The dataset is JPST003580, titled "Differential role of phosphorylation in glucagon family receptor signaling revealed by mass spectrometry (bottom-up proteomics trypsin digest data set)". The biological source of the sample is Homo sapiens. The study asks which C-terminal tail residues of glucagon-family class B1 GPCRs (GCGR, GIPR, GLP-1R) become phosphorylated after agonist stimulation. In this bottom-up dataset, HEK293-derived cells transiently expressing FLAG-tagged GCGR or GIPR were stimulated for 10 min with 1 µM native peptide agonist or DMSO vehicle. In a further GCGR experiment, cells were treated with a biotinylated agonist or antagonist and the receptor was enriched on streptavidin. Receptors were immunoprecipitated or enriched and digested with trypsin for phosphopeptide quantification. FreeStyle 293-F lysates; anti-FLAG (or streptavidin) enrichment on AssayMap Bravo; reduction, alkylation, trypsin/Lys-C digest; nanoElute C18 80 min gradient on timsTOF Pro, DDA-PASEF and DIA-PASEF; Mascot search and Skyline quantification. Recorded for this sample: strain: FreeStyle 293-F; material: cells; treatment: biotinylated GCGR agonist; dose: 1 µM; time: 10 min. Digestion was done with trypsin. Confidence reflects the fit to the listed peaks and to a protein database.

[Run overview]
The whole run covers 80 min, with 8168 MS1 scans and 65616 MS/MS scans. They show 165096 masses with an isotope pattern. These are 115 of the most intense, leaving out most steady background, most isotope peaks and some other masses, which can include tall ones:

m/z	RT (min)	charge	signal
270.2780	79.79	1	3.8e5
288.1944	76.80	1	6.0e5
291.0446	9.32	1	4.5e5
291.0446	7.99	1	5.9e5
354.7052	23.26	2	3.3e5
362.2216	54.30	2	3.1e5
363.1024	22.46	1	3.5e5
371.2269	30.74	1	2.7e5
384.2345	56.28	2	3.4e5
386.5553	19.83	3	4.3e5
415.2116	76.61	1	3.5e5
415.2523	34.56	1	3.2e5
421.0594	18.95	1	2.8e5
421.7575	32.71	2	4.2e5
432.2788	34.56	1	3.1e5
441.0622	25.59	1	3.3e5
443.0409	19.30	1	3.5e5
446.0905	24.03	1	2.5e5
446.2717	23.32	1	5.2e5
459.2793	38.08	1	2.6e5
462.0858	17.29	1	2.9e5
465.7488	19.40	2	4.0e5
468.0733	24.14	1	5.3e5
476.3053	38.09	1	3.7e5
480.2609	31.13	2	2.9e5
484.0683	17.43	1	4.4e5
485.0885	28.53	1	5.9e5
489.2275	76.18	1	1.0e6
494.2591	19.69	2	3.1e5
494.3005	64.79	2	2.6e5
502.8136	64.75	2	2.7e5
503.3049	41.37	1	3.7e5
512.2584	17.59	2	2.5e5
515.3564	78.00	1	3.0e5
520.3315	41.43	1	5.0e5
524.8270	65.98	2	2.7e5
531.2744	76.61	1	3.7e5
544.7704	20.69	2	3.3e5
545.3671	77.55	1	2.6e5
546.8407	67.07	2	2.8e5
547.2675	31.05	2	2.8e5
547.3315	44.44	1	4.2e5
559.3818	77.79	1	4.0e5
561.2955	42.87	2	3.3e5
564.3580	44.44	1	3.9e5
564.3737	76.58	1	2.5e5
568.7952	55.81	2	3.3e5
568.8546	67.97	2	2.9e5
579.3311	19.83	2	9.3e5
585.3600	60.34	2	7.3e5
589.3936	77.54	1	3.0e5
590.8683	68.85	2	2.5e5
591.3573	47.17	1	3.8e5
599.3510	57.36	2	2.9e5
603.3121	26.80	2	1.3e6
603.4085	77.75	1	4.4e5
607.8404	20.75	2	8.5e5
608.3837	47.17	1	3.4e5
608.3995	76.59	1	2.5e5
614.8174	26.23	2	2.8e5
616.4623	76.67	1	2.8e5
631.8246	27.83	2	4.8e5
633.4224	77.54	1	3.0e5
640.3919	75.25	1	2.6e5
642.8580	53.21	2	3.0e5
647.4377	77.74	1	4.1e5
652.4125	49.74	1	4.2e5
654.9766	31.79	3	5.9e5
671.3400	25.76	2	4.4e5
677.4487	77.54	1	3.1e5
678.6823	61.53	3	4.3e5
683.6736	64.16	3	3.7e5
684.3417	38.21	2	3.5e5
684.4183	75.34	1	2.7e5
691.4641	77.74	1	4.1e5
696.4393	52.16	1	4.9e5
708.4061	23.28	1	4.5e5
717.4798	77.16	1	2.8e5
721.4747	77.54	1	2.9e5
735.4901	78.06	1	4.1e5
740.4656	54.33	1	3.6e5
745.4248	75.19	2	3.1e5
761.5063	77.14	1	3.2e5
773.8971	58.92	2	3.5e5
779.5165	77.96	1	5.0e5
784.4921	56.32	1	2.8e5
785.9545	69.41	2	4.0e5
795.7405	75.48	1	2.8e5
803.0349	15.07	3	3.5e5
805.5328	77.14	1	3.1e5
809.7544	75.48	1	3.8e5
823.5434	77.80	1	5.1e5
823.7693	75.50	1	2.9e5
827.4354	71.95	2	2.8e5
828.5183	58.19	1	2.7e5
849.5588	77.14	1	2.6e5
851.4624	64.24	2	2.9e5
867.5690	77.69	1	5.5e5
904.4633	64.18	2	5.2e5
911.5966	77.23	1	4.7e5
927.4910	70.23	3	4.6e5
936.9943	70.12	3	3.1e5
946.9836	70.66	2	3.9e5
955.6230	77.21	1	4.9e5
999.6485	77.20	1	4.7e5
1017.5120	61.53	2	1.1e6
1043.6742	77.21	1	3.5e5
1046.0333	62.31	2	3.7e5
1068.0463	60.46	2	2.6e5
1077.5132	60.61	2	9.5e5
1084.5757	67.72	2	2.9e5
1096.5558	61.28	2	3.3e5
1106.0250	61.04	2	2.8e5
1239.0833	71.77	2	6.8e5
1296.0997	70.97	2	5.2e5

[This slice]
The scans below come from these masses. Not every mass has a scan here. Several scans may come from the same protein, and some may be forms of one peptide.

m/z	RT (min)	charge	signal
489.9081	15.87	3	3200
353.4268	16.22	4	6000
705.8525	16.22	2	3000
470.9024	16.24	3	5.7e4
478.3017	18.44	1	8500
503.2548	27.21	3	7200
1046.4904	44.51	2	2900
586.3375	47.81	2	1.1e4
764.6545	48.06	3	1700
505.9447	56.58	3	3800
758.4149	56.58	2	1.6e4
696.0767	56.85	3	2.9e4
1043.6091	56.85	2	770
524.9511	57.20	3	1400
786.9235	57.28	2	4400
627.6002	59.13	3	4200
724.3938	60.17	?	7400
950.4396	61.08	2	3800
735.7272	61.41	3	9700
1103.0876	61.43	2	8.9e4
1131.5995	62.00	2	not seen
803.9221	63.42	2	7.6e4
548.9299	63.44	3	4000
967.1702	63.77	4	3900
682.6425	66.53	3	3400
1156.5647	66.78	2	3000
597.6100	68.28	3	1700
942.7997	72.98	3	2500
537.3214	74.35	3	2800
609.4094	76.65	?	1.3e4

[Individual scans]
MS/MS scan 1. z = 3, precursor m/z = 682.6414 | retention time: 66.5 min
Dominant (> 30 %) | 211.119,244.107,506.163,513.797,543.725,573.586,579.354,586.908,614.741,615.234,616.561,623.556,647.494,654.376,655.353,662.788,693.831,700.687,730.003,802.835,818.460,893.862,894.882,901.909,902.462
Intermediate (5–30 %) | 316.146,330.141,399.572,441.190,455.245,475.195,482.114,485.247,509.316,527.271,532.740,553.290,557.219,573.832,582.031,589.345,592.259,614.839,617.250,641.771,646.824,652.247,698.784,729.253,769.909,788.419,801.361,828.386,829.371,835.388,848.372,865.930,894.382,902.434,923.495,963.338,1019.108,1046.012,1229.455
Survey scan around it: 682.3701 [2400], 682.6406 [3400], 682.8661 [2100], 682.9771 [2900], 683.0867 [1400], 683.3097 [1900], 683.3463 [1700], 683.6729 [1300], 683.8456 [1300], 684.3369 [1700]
Annotation: no ion series assigned
Candidate peptides: unidentified

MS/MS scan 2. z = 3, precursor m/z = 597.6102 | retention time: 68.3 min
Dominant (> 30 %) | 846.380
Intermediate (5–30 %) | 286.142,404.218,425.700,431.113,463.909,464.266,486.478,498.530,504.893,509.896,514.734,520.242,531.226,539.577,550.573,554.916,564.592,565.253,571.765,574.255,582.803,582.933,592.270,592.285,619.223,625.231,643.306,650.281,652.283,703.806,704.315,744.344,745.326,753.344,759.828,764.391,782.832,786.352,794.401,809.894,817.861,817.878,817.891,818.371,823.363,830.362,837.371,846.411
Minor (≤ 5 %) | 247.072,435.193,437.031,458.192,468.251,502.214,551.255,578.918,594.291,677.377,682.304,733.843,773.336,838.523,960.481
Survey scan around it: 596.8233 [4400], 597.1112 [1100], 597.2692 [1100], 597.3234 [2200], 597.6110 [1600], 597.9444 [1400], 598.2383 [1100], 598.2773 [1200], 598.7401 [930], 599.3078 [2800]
Annotation:
- y4, 404.218
- y6, 650.281
- y10^2, 571.765
- y12^2, 703.806
- y13^2, 753.344
- y14^2, 817.861
- y15^2, 846.380
- y15^3, 564.592
- b3, 286.142
- y5-17, 502.214
- y13-18^2, 744.344
- y15-18^2, 837.371
- b5-18, 468.251
Candidate peptides:
* VGEVTYVELLMDAEGK with a calcium ion in place of two protons (+37.947 Da) (unlocalised) [40%]
From: Heterogeneous nuclear ribonucleoprotein M (HNRNPM, P52272), if the peptide is right

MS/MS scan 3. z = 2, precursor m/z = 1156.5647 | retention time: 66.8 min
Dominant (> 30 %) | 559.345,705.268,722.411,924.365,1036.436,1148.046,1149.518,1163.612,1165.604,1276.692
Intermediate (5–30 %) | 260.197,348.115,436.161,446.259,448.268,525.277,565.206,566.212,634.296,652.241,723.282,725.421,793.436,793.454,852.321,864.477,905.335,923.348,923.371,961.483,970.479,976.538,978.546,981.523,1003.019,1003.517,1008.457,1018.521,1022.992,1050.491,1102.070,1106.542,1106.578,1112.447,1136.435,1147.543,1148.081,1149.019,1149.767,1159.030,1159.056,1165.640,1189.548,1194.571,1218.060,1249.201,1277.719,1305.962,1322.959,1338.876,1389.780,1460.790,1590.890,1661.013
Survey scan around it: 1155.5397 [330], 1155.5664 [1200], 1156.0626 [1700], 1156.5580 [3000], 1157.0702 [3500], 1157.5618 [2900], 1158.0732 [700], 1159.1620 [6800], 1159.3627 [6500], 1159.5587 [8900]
Annotation:
- y2, 260.197
- y4, 446.259
- y5, 559.345
- y6, 722.411
- y7, 793.454
- y8, 864.477
- y10, 1106.578
- y11, 1163.612
- y12, 1276.692
- y13, 1389.780
- y14, 1460.790
- y19^2, 1003.019
- b3, 436.161
- b4, 565.206
- b5, 652.241
- b6, 723.282
- b7, 852.321
- b8, 923.348
- b9, 1036.436
- b10, 1149.518
- y9-17, 961.483
- b6-18, 705.268
- b8-18, 905.335
- parent-18^2, 1147.543
- parent-17^2, 1148.046
- y19^2 isotope, 1003.517
Candidate peptides:
* C[Carbamidomethyl]FQESAEAILGQNAAYLGELK [99%]
From: Replication protein A 70 kDa DNA-binding subunit (RPA1, P27694)

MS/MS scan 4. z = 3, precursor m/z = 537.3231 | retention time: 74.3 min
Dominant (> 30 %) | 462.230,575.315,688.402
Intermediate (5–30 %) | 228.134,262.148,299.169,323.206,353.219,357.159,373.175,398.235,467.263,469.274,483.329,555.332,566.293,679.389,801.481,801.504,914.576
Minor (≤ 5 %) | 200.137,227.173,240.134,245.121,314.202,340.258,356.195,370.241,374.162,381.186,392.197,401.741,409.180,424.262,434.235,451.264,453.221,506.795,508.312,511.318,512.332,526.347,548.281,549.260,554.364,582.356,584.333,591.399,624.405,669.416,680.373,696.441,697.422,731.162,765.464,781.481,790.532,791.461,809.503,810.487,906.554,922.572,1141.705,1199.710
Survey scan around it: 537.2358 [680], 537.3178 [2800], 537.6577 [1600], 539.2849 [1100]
Annotation:
- y2, 262.148
- y4, 462.230
- y5, 575.315
- y6, 688.402
- y7, 801.481
- y8, 914.576
- y11, 1141.705
- b2, 228.134
- b3, 299.169
- b5, 469.274
- b9, 809.503
- b10, 922.572
- y2-17, 245.121
- y3-17, 374.162
- b5-18, 451.264
- b7-17, 566.293
- b8-17, 679.389
- a2, 200.137
- internal LL, 227.173
- internal LLL, 340.258
Candidate peptides:
* NLALGGGLLLLLAESR [99%]
From: Surfeit locus protein 4 (SURF4, O15260)

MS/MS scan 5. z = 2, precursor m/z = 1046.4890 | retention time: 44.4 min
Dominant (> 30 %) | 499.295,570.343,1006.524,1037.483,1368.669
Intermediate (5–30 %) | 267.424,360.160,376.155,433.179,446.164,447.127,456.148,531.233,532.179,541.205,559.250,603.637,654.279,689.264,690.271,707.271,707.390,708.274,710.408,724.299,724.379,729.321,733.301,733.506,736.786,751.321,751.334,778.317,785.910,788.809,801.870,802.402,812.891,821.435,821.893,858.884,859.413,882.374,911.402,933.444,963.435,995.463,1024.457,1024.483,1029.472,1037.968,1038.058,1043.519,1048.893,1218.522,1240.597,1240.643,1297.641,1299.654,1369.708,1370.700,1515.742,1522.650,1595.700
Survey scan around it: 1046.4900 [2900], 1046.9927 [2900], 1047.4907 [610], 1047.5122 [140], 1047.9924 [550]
Annotation:
- y5, 499.295
- y6, 570.343
- y7, 707.390
- y9, 821.435
- y12, 1006.524
- y14, 1240.597
- y15, 1297.641
- y16, 1368.669
- y17, 1515.742
- b3, 376.155
- b4, 433.179
- b7, 724.299
- b17, 1522.650
- y19-17^2, 821.893
- b7-17, 707.271
- b8-17, 778.317
- parent-18^2, 1037.483
- parent-17^2, 1037.968
Candidate peptides:
* [Carbamidomethyl]-GNFGGSFAGSFGGAGGHAPGVAR [60%]
From: Heterogeneous nuclear ribonucleoprotein M (HNRNPM, P52272), if the peptide is right

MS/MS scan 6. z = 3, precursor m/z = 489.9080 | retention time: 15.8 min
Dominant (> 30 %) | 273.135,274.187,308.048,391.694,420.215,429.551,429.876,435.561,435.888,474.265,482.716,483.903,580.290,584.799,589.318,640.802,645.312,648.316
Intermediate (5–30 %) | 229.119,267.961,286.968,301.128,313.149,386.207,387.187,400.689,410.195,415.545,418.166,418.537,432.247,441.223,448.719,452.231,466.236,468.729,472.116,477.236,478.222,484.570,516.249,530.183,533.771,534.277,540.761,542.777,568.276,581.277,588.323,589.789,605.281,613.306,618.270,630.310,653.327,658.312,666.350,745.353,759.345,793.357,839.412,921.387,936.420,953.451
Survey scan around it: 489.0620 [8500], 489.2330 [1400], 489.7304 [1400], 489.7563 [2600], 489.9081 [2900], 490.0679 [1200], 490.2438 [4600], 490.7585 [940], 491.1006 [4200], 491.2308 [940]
Annotation:
- y2, 274.187
- y4, 474.265
- y6^2, 391.694
- y7, 839.412
- y7^2, 420.215
- y8, 953.451
- y8^2, 477.236
- y9^2, 533.771
- b2, 301.128
- y3-17, 386.207
- y4-17^2, 229.119
- y8-17, 936.420
- a2, 273.135
- parent-18^3, 483.903
- internal HTIN, 466.236
- y9^2 isotope, 534.277
Candidate peptides:
* YHTINGH[Carbamidomethyl]NAEVR [75%]
From: Heterogeneous nuclear ribonucleoproteins A2/B1 (HNRNPA2B1, P22626), if the peptide is right

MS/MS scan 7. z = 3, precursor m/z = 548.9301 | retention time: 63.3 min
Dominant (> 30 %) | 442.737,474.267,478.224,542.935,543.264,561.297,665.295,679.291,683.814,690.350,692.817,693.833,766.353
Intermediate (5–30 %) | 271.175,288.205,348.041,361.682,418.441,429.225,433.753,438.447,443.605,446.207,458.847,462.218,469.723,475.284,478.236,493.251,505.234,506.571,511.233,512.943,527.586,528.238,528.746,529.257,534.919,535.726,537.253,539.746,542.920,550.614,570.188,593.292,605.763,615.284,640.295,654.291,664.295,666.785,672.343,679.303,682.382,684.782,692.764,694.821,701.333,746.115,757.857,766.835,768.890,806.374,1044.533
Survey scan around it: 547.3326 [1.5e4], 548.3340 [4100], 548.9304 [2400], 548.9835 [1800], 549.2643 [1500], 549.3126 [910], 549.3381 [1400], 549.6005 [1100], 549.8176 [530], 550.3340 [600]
Annotation:
- y2, 288.205
- y4, 474.267
- y5, 561.297
- y9^2, 528.238
- y12^2, 692.817
- y13^2, 766.353
- y2-17, 271.175
- y11-18^2, 640.295
- y12-18^2, 683.814
- parent-18^3, 542.935
Candidate peptides:
* LFSLELVDESGEIR with a calcium ion in place of two protons (+37.947 Da) (unlocalised) [90%]
From: Replication protein A 70 kDa DNA-binding subunit (RPA1, P27694)

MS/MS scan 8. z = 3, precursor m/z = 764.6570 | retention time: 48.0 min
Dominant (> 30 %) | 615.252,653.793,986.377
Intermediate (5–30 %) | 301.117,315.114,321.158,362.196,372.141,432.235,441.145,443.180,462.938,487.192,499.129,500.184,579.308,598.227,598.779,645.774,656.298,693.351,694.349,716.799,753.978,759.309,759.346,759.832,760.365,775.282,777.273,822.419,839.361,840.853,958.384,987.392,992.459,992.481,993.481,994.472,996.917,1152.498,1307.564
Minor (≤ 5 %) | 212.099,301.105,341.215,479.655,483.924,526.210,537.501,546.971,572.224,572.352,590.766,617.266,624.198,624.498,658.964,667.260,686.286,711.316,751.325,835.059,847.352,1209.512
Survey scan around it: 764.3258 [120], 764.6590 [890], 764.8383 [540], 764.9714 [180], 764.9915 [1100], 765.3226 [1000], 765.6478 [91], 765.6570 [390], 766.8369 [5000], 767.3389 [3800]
Annotation:
- y3, 432.235
- y4, 579.308
- y5, 693.351
- y8, 992.459
- y9, 1152.498
- y10, 1209.512
- y11^2, 653.793
- y13^2, 759.346
- y14^2, 839.361
- b3, 301.117
- b4, 487.192
- b5, 615.252
- b6, 775.282
- b8, 986.377
- b5-17, 598.227
- a8, 958.384
- internal PGC[Carbamidomethyl], 315.114
- internal PNPGC[Carbamidomethyl], 526.210
Candidate peptides:
* [Carbamidomethyl]-AGDWQC[Carbamidomethyl]PNPGC[Carbamidomethyl]GNQNFAWR [65%]
From: RNA-binding protein EWS (EWSR1, Q01844), if the peptide is right

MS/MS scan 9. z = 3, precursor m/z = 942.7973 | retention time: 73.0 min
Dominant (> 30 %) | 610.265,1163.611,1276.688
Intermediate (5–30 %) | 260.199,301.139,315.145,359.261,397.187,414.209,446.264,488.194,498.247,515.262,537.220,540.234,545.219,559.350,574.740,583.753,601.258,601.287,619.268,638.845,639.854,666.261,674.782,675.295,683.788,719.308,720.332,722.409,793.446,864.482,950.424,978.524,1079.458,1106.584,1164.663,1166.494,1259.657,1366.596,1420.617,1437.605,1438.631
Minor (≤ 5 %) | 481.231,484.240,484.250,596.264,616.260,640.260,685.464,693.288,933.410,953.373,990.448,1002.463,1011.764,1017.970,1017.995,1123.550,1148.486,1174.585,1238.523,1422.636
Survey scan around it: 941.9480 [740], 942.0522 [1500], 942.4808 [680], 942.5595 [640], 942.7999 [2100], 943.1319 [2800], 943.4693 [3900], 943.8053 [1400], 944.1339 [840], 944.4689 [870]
Compared with scan 3, the neutral mass is about 514.26 Da heavier. Recurring here: scan 3's y4, y5, y6, y7, y8, y10, y11 and y12. Shifted by that mass: that scan's b3 to 950.424 (b7 here), b4 to 1079.458 (b8 here), b5 to 1166.494 (b9 here), b7 to 1366.596 (b11 here), b8 to 1437.605 (b12 here).
Annotation:
- y2, 260.199
- y4, 446.264
- y5, 559.350
- y6, 722.409
- y7, 793.446
- y8, 864.482
- y9, 978.524
- y10, 1106.584
- y11, 1163.611
- y12, 1276.688
- y12^2, 638.845
- b2, 315.145
- b3, 414.209
- b4, 515.262
- b5, 675.295
- b7, 950.424
- b8, 1079.458
- b9, 1166.494
- b11, 1366.596
- b12, 1437.605
- y12-17, 1259.657
- b3-17, 397.187
- b7-17, 933.410
- b9-18, 1148.486
Candidate peptides:
* QWVTC[Carbamidomethyl]FQESAEAILGQNAAYLGELK [99%]
From: Replication protein A 70 kDa DNA-binding subunit (RPA1, P27694)

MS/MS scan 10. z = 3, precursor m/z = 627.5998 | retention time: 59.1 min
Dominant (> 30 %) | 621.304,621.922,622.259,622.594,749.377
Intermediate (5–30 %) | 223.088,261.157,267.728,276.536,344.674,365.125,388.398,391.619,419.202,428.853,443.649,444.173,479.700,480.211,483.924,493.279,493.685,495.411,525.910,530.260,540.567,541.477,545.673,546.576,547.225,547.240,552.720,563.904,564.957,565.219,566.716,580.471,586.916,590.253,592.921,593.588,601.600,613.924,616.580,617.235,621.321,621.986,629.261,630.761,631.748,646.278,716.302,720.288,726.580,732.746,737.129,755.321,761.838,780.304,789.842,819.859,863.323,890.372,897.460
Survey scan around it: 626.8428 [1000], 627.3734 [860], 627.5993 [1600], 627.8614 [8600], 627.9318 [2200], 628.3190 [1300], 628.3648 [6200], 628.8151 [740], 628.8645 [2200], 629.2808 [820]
Annotation: no ion series assigned
Candidate peptides: unknown

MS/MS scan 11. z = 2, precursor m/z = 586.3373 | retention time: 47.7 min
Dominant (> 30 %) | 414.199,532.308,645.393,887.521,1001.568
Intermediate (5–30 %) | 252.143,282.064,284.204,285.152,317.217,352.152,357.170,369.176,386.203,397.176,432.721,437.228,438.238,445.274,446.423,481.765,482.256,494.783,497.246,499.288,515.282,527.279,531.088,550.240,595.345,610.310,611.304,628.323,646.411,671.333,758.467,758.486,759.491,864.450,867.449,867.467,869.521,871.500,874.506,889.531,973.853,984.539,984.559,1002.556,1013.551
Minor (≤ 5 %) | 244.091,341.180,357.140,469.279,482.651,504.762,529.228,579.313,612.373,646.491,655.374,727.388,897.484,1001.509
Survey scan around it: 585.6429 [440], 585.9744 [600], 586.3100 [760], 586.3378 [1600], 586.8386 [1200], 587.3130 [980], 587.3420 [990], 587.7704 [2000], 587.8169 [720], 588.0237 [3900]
Annotation:
- y4, 445.274
- y5, 532.308
- y6, 645.393
- y7, 758.486
- y8, 887.521
- y9, 1001.568
- b2, 285.152
- b3, 414.199
- b4, 527.279
- b6, 727.388
- y5-17, 515.282
- y8-18, 869.521
- y9-17, 984.539
- b3-17, 397.176
- a3, 386.203
- a4, 499.288
- internal NE, 244.091
Candidate peptides:
* [Carbamidomethyl]-INEILSNALK [85%]
From: Heterogeneous nuclear ribonucleoprotein M (HNRNPM, P52272)

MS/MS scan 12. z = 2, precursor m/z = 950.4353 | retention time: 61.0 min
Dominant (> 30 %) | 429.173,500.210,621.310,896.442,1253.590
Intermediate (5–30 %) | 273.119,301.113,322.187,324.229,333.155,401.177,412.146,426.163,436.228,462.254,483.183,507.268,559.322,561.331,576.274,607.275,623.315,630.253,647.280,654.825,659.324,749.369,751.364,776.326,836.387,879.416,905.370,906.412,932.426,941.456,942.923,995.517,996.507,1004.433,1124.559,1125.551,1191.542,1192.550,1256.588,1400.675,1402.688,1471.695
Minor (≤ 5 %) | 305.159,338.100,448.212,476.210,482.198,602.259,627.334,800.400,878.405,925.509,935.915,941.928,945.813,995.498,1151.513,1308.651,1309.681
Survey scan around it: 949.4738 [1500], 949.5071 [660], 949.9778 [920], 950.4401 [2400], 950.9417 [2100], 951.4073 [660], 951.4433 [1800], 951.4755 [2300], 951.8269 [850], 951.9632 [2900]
Annotation:
- y2, 322.187
- y3, 436.228
- y4, 507.268
- y5, 621.310
- y6, 749.369
- y7, 896.442
- y8, 995.498
- y9, 1124.559
- y10, 1253.590
- y11, 1400.675
- y12, 1471.695
- b2, 301.113
- b3, 429.173
- b4, 500.210
- b5, 647.280
- b6, 776.326
- b7, 905.370
- b8, 1004.433
- b9, 1151.513
- y2-17, 305.159
- y7-17, 879.416
- b3-17, 412.146
- b4-18, 482.198
- b4-17, 483.183
- b5-17, 630.253
- a2, 273.119
- a3, 401.177
- parent-17^2, 941.928
- internal ANF, 333.155
Candidate peptides:
* [Carbamidomethyl]-NEQAFEEVFQNANFR [70%]
From: Replication protein A 70 kDa DNA-binding subunit (RPA1, P27694), if the peptide is right

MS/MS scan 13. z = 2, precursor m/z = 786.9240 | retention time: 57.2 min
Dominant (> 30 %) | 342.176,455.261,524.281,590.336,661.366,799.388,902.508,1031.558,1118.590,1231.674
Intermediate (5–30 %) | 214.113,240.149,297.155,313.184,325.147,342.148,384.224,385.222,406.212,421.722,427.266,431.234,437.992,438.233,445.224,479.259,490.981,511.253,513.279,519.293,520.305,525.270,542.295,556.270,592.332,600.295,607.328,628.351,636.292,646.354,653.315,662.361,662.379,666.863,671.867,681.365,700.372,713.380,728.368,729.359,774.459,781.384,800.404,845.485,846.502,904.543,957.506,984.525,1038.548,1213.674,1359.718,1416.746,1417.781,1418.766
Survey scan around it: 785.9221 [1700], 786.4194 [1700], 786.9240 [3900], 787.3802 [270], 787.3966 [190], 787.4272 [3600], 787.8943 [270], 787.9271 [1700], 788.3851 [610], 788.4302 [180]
Annotation:
- y3, 406.212
- y4, 519.293
- y5, 590.336
- y6, 661.366
- y7, 774.459
- y8, 845.485
- y9, 902.508
- y10, 1031.558
- y11, 1118.590
- y12, 1231.674
- y13, 1359.718
- y14, 1416.746
- b3, 342.176
- b4, 455.261
- b5, 542.295
- b7, 728.368
- b8, 799.388
- y12-18, 1213.674
- y12-18^2, 607.328
- y13-17^2, 671.867
- y14-17^2, 700.372
- b3-17, 325.147
- b4-17, 438.233
- b5-18, 524.281
- b5-17, 525.270
- b6-18, 653.315
- b8-18, 781.384
- a4, 427.266
Candidate peptides:
* [Carbamidomethyl]-VGQLSEGAIAAIMQK [85%]
From: Replication protein A 70 kDa DNA-binding subunit (RPA1, P27694)

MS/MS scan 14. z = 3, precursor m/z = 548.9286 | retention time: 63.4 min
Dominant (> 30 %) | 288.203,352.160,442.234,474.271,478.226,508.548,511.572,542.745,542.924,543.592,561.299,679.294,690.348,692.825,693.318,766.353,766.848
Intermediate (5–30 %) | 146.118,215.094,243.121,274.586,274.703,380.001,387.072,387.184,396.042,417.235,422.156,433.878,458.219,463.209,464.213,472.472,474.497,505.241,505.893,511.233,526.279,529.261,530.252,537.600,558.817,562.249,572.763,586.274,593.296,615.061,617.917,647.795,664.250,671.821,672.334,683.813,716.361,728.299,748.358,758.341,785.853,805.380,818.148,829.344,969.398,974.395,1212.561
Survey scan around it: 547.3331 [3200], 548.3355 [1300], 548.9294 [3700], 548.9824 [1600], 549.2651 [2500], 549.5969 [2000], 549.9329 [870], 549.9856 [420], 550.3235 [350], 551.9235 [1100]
The same precursor as scan 7 and at about the same time. A modification may sit on another residue here, which would move the fragments between the two sites. Recurring here: scan 7's y2, y4, y5, y12^2 and y13^2.
Annotation:
- y2, 288.203
- y4, 474.271
- y5, 561.299
- y6, 690.348
- y7, 805.380
- y12^2, 692.825
- y13^2, 766.353
- y6-18, 672.334
- y12-18^2, 683.813
- parent-18^3, 542.924
- y13^2 isotope, 766.848
Candidate peptides:
* LFSLELVDESGEIR + a calcium ion in place of two protons (+37.947 Da) (site open) [90%]
From: Replication protein A 70 kDa DNA-binding subunit (RPA1, P27694)

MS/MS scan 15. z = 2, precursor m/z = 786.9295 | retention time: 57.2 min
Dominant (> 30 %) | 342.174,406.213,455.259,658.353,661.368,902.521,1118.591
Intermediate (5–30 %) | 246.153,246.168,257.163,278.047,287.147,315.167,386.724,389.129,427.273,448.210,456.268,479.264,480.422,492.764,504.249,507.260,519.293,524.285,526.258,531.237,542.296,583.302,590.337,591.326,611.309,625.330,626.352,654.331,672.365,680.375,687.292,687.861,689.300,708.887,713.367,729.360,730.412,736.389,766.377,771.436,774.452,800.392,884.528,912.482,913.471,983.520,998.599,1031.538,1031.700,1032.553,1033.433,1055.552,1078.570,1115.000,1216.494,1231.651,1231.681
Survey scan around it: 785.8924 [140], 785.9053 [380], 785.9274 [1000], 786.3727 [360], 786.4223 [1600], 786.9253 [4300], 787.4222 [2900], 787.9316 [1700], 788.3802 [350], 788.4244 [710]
The same precursor as scan 13 and at about the same time. Recurring here: that scan's y4, y5, y6, y7, y9, y10, y11 and y12.
Annotation:
- y3, 406.213
- y4, 519.293
- y5, 590.337
- y6, 661.368
- y7, 774.452
- y9, 902.521
- y10, 1031.538
- y11, 1118.591
- y12, 1231.681
- y13^2, 680.375
- y14^2, 708.887
- b3, 342.174
- b4, 455.259
- b5, 542.296
- b9, 912.482
- b10, 983.520
- y2-18, 257.163
- b5-18, 524.285
Candidate peptides:
* [Carbamidomethyl]-VGQLSEGAIAAIMQK [90%]
From: Replication protein A 70 kDa DNA-binding subunit (RPA1, P27694)

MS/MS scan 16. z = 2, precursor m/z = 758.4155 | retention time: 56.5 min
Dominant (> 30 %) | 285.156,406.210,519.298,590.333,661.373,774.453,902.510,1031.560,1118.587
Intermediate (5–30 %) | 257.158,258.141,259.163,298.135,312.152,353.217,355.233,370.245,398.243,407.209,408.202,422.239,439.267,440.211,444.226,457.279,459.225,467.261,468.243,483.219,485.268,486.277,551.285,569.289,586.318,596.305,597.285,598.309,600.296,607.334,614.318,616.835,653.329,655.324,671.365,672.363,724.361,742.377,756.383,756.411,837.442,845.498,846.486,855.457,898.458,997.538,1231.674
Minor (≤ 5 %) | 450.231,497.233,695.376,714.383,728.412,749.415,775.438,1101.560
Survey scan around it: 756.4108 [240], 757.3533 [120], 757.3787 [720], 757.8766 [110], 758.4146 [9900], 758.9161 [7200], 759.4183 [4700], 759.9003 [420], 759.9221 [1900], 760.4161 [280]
Against scan 13, this peptide measures about 57.02 Da lighter. Recurring here: that scan's y5, y6, y7, y8, y9, y10, y11 and y12. Moved by the same mass: that scan's b3 to 285.156, b4 to 398.243, b5 to 485.268, b8 to 742.377.
Annotation:
- y3, 406.210
- y4, 519.298
- y5, 590.333
- y6, 661.373
- y7, 774.453
- y8, 845.498
- y9, 902.510
- y10, 1031.560
- y11, 1118.587
- y12, 1231.674
- b3, 285.156
- b4, 398.243
- b5, 485.268
- b6, 614.318
- b8, 742.377
- b9, 855.457
- b11, 997.538
- y2-17, 258.141
- y11-17, 1101.560
- y11-17^2, 551.285
- y12-18^2, 607.334
- y13-18^2, 671.365
- b5-18, 467.261
- b5-17, 468.243
- b6-18, 596.305
- b6-17, 597.285
- b7-18, 653.329
- b8-18, 724.361
- b9-18, 837.442
- a3, 257.158
- a4, 370.245
- a5, 457.279
- a6, 586.318
- a8, 714.383
- parent-18^2, 749.415
- internal AIMQ, 444.226
Candidate peptides:
* VGQLSEGAIAAIMQK [99%]
From: Replication protein A 70 kDa DNA-binding subunit (RPA1, P27694)

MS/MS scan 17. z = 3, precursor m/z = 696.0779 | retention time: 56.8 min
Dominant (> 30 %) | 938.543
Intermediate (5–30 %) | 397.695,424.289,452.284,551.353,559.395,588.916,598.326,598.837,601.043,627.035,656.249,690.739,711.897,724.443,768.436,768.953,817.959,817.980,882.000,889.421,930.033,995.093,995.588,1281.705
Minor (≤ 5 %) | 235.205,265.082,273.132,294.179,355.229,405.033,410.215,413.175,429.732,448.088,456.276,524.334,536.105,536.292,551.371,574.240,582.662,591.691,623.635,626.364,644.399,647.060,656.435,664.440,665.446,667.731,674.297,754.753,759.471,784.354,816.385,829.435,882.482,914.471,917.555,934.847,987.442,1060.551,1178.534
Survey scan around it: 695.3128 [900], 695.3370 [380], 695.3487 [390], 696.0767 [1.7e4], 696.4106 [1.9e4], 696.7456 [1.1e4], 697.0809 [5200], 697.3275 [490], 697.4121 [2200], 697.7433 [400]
Annotation:
- y11^2, 598.326
- y13^2, 711.897
- y14^2, 768.436
- y15^2, 817.980
- y16^2, 882.000
- y17^2, 938.543
- y18^2, 995.093
- b4, 452.284
- b5, 551.353
- b6, 664.440
- b9^2, 524.334
- y17-17^2, 930.033
- a4, 424.289
- y18^2 isotope, 995.588
Candidate peptides:
* PILQVINIRPITTGNSPPR [90%]
From: Replication protein A 70 kDa DNA-binding subunit (RPA1, P27694)

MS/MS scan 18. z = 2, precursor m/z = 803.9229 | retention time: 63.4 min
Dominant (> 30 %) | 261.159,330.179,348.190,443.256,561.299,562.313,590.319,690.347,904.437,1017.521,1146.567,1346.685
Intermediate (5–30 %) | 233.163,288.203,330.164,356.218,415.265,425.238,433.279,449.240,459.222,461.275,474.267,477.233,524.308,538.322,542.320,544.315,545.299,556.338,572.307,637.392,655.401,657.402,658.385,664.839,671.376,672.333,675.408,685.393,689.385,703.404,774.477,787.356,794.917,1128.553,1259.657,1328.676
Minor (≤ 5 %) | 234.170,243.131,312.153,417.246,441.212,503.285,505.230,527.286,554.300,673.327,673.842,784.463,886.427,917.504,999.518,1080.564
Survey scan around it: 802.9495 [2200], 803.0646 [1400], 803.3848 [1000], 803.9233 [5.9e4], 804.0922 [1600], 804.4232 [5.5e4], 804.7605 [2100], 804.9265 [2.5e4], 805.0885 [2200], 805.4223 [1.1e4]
Compared with scan 14, this peptide measures about 37.93 Da lighter. Recurring here: that scan's y2, y4, y5 and y6.
Annotation:
- y2, 288.203
- y3, 417.246
- y4, 474.267
- y5, 561.299
- y6, 690.347
- y8, 904.437
- y9, 1017.521
- y10, 1146.567
- y11, 1259.657
- y12, 1346.685
- y12^2, 673.842
- b2, 261.159
- b3, 348.190
- b4, 461.275
- b5, 590.319
- b6, 703.404
- b8, 917.504
- y6-18, 672.333
- y7-18, 787.356
- y8-18, 886.427
- y9-18, 999.518
- y10-18, 1128.553
- y12-18, 1328.676
- y12-18^2, 664.839
- b3-18, 330.179
- b5-18, 572.307
- b6-18, 685.393
- b7-18, 784.463
- a2, 233.163
- a4, 433.279
- a6, 675.408
- parent-18^2, 794.917
- internal SLE-18, 312.153
- internal SLE, 330.164
- internal LEL, 356.218
- internal FSLE, 477.233
Candidate peptides:
* LFSLELVDESGEIR [99%]
From: Replication protein A 70 kDa DNA-binding subunit (RPA1, P27694)

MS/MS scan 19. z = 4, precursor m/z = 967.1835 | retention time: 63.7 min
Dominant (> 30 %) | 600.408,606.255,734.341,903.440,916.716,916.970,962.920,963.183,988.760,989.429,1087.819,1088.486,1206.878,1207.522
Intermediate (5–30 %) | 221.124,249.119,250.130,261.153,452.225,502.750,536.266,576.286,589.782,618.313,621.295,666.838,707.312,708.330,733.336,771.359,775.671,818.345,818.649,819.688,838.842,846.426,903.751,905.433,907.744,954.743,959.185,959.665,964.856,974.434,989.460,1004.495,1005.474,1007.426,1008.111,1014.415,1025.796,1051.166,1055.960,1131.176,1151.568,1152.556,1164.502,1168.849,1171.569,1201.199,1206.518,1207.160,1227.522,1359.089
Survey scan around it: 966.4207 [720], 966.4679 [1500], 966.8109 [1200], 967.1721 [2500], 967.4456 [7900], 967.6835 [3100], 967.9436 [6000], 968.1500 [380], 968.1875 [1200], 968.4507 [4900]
Annotation:
- y2, 261.153
- y5, 618.313
- y6, 733.336
- y7, 846.426
- y8, 903.440
- y8^2, 452.225
- y9, 1004.495
- y9^2, 502.750
- y10, 1151.568
- y10^2, 576.286
- y13^2, 771.359
- y31^3, 1206.518
- b2, 249.119
- b5, 606.255
- b6, 707.312
- b17^2, 1014.415
- b20^3, 775.671
- b21^3, 818.345
- b24^3, 954.743
- b26^3, 1007.426
- parent-17^4, 962.920
Candidate peptides:
* TFNNETSVMPC[Carbamidomethyl]EDDHHLPTVQFDFTGIDDLENK [90%]
From: Replication protein A 70 kDa DNA-binding subunit (RPA1, P27694)

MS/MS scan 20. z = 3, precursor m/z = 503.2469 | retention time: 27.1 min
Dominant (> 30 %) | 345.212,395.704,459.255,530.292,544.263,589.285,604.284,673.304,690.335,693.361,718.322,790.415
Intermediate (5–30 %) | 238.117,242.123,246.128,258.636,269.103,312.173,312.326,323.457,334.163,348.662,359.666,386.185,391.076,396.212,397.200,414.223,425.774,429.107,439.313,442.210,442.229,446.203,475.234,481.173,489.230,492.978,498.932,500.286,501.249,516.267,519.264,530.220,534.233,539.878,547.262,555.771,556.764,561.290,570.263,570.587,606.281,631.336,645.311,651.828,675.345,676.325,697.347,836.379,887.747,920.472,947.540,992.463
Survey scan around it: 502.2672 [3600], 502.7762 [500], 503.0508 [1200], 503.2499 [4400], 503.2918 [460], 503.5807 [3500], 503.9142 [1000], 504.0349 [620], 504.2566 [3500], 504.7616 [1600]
Annotation:
- y3, 345.212
- y4, 459.255
- y5, 530.292
- y6, 693.361
- y7, 790.415
- y7^2, 395.704
- y12^2, 697.347
- b4, 442.210
- b5, 589.285
- b6, 718.322
- b6^2, 359.666
- y4-17, 442.229
- y6-18, 675.345
- y6-17, 676.325
- a4, 414.223
- a5, 561.290
- a6, 690.335
- internal PYAN, 446.203
- internal NRFE, 547.262
Candidate peptides:
* [Carbamidomethyl]-GGNRFEPYANPTK [65%]
From: Heterogeneous nuclear ribonucleoprotein M (HNRNPM, P52272), if the peptide is right

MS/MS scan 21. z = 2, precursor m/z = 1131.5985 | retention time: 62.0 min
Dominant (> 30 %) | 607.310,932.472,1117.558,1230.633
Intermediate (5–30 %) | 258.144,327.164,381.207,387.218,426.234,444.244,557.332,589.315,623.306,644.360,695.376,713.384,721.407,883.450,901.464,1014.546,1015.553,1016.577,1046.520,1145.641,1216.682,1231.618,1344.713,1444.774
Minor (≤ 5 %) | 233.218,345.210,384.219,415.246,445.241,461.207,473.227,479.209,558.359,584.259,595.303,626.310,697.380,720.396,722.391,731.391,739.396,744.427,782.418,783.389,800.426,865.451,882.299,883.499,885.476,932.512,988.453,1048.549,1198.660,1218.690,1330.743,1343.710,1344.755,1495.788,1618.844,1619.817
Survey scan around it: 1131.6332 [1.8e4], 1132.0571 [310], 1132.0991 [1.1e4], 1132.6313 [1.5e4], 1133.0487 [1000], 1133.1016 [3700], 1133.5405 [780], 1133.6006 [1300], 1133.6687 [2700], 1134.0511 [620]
Annotation:
- y3, 381.207
- y5, 607.310
- y6, 720.396
- y8, 932.472
- y9, 1046.520
- y10, 1117.558
- y11, 1230.633
- y12, 1343.710
- y13, 1444.774
- y15, 1618.844
- b2, 258.144
- b4, 444.244
- b5, 557.332
- b6, 644.360
- b7, 731.391
- b11, 1145.641
- b12, 1216.682
- b13, 1330.743
- b3-18, 327.164
- b4-18, 426.234
- b7-18, 713.384
- b8-18, 800.426
- b9-18, 901.464
- b10-18, 1014.546
- b12-18, 1198.660
- internal PEAY, 461.207
- internal PDIPEA, 623.306
- b10-18 isotope, 1015.553
Candidate peptides:
* [Carbamidomethyl]-SLSVLSSSTIIANPDIPEAYK [70%]
From: Replication protein A 70 kDa DNA-binding subunit (RPA1, P27694), if the peptide is right

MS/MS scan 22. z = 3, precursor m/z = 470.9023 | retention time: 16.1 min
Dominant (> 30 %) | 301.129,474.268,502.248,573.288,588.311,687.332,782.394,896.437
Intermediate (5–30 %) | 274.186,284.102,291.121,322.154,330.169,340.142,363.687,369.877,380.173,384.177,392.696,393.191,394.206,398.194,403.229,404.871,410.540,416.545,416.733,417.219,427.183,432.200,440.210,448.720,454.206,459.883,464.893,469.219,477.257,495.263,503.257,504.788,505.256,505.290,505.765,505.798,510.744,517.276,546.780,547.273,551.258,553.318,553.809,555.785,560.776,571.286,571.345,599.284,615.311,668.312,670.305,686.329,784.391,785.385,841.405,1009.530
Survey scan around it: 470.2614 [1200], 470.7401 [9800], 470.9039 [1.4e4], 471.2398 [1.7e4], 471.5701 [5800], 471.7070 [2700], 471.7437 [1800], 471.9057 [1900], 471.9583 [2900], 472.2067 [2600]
Annotation:
- y2, 274.186
- y3, 403.229
- y4, 474.268
- y5, 588.311
- y7, 782.394
- y8, 896.437
- y8^2, 448.720
- y9, 1009.530
- y9^2, 505.256
- y10^2, 555.785
- y11^3, 416.545
- b2, 301.129
- b6, 686.329
- b8^2, 469.219
- y5-17, 571.286
- y8-17^2, 440.210
- y10-18^2, 546.780
- y10-17^2, 547.273
- y11-18^2, 615.311
- b6-18, 668.312
- parent-18^3, 464.893
Candidate peptides:
* YHTINGHNAEVR [99%]
From: Heterogeneous nuclear ribonucleoproteins A2/B1 (HNRNPA2B1, P22626)
Probable co-eluting peptide: VGPNAPEEK, 2+, precursor 470.74. Ions: y4 502.248, y5 573.288, y6 687.332, y7 784.391, y8 841.405

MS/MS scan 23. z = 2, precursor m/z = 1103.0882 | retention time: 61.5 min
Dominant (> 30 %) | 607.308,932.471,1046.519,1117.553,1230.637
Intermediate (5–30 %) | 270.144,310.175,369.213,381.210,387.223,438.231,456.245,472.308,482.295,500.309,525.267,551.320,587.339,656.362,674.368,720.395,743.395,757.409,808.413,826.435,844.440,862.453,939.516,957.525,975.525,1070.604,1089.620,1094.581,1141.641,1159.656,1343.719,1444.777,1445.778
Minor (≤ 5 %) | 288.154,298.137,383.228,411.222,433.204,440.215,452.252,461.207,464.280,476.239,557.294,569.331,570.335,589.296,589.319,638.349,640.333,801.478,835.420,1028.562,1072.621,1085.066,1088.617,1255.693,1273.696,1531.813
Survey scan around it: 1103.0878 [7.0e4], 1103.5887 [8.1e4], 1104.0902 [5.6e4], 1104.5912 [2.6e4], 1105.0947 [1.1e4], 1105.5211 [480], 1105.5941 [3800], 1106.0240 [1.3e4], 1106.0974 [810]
Annotation:
- y2, 310.175
- y3, 381.210
- y5, 607.308
- y6, 720.395
- y7, 835.420
- y8, 932.471
- y9, 1046.519
- y10, 1117.553
- y11, 1230.637
- y12, 1343.719
- y13, 1444.777
- y14, 1531.813
- b3, 288.154
- b4, 387.223
- b5, 500.309
- b6, 587.339
- b7, 674.368
- b9, 862.453
- b10, 975.525
- b11, 1088.617
- b12, 1159.656
- b13, 1273.696
- y5-18, 589.296
- y14-18^2, 757.409
- b3-18, 270.144
- b4-18, 369.213
- b5-18, 482.295
- b6-18, 569.331
- b7-18, 656.362
- b8-18, 743.395
- b9-18, 844.440
- b10-18, 957.525
- b11-18, 1070.604
- b12-18, 1141.641
- b13-18, 1255.693
- parent-17^2, 1094.581
- internal IPEA, 411.222
- internal NPDI, 440.215
- b11 isotope, 1089.620
- y13 isotope, 1445.778
Candidate peptides:
* SLSVLSSSTIIANPDIPEAYK [99%]
From: Replication protein A 70 kDa DNA-binding subunit (RPA1, P27694)

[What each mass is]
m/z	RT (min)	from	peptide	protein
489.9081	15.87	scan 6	YHTINGH[Carbamidomethyl]NAEVR (uncertain)	HNRNPA2B1, if the peptide is right
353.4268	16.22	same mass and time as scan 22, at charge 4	YHTINGHNAEVR	HNRNPA2B1
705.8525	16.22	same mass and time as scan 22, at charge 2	YHTINGHNAEVR	HNRNPA2B1
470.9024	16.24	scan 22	YHTINGHNAEVR	HNRNPA2B1
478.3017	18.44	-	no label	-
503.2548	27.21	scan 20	[Carbamidomethyl]-GGNRFEPYANPTK (uncertain)	HNRNPM, if the peptide is right
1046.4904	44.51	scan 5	[Carbamidomethyl]-GNFGGSFAGSFGGAGGHAPGVAR (uncertain)	HNRNPM, if the peptide is right
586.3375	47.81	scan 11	[Carbamidomethyl]-INEILSNALK	HNRNPM
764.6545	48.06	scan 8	[Carbamidomethyl]-AGDWQC[Carbamidomethyl]PNPGC[Carbamidomethyl]GNQNFAWR (uncertain)	EWSR1, if the peptide is right
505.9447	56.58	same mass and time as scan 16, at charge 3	VGQLSEGAIAAIMQK	RPA1
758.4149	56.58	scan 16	VGQLSEGAIAAIMQK	RPA1
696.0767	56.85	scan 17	PILQVINIRPITTGNSPPR	RPA1
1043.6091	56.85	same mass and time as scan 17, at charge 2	PILQVINIRPITTGNSPPR	RPA1
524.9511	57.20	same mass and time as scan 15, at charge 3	[Carbamidomethyl]-VGQLSEGAIAAIMQK	RPA1
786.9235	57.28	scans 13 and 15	[Carbamidomethyl]-VGQLSEGAIAAIMQK	RPA1
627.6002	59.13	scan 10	no label	-
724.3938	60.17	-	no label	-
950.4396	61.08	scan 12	[Carbamidomethyl]-NEQAFEEVFQNANFR (uncertain)	RPA1, if the peptide is right
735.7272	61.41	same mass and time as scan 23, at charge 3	SLSVLSSSTIIANPDIPEAYK	RPA1
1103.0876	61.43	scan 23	SLSVLSSSTIIANPDIPEAYK	RPA1
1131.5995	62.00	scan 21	[Carbamidomethyl]-SLSVLSSSTIIANPDIPEAYK (uncertain)	RPA1, if the peptide is right
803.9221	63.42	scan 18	LFSLELVDESGEIR	RPA1
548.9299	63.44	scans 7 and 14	LFSLELVDESGEIR and a calcium ion in place of two protons (+37.947 Da), position not fixed by the fragments	RPA1
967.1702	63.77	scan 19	TFNNETSVMPC[Carbamidomethyl]EDDHHLPTVQFDFTGIDDLENK	RPA1
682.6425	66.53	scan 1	no label	-
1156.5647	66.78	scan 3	C[Carbamidomethyl]FQESAEAILGQNAAYLGELK	RPA1
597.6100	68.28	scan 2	VGEVTYVELLMDAEGK + a calcium ion in place of two protons (+37.947 Da) (site open) (only a guess)	HNRNPM, if the peptide is right
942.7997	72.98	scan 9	QWVTC[Carbamidomethyl]FQESAEAILGQNAAYLGELK	RPA1
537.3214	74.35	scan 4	NLALGGGLLLLLAESR	SURF4
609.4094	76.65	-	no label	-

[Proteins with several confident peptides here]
- Scans 3, 7, 9, 13, 14, 15, 16, 17, 18, 19 and 23: 7 peptides of Replication protein A 70 kDa DNA-binding subunit (RPA1, P27694). These scans cover residues 2-16, 23-41, 221-234, 279-311, 390-410 and 527-551 of its 616 residues. Scans 12 and 21 may belong here too.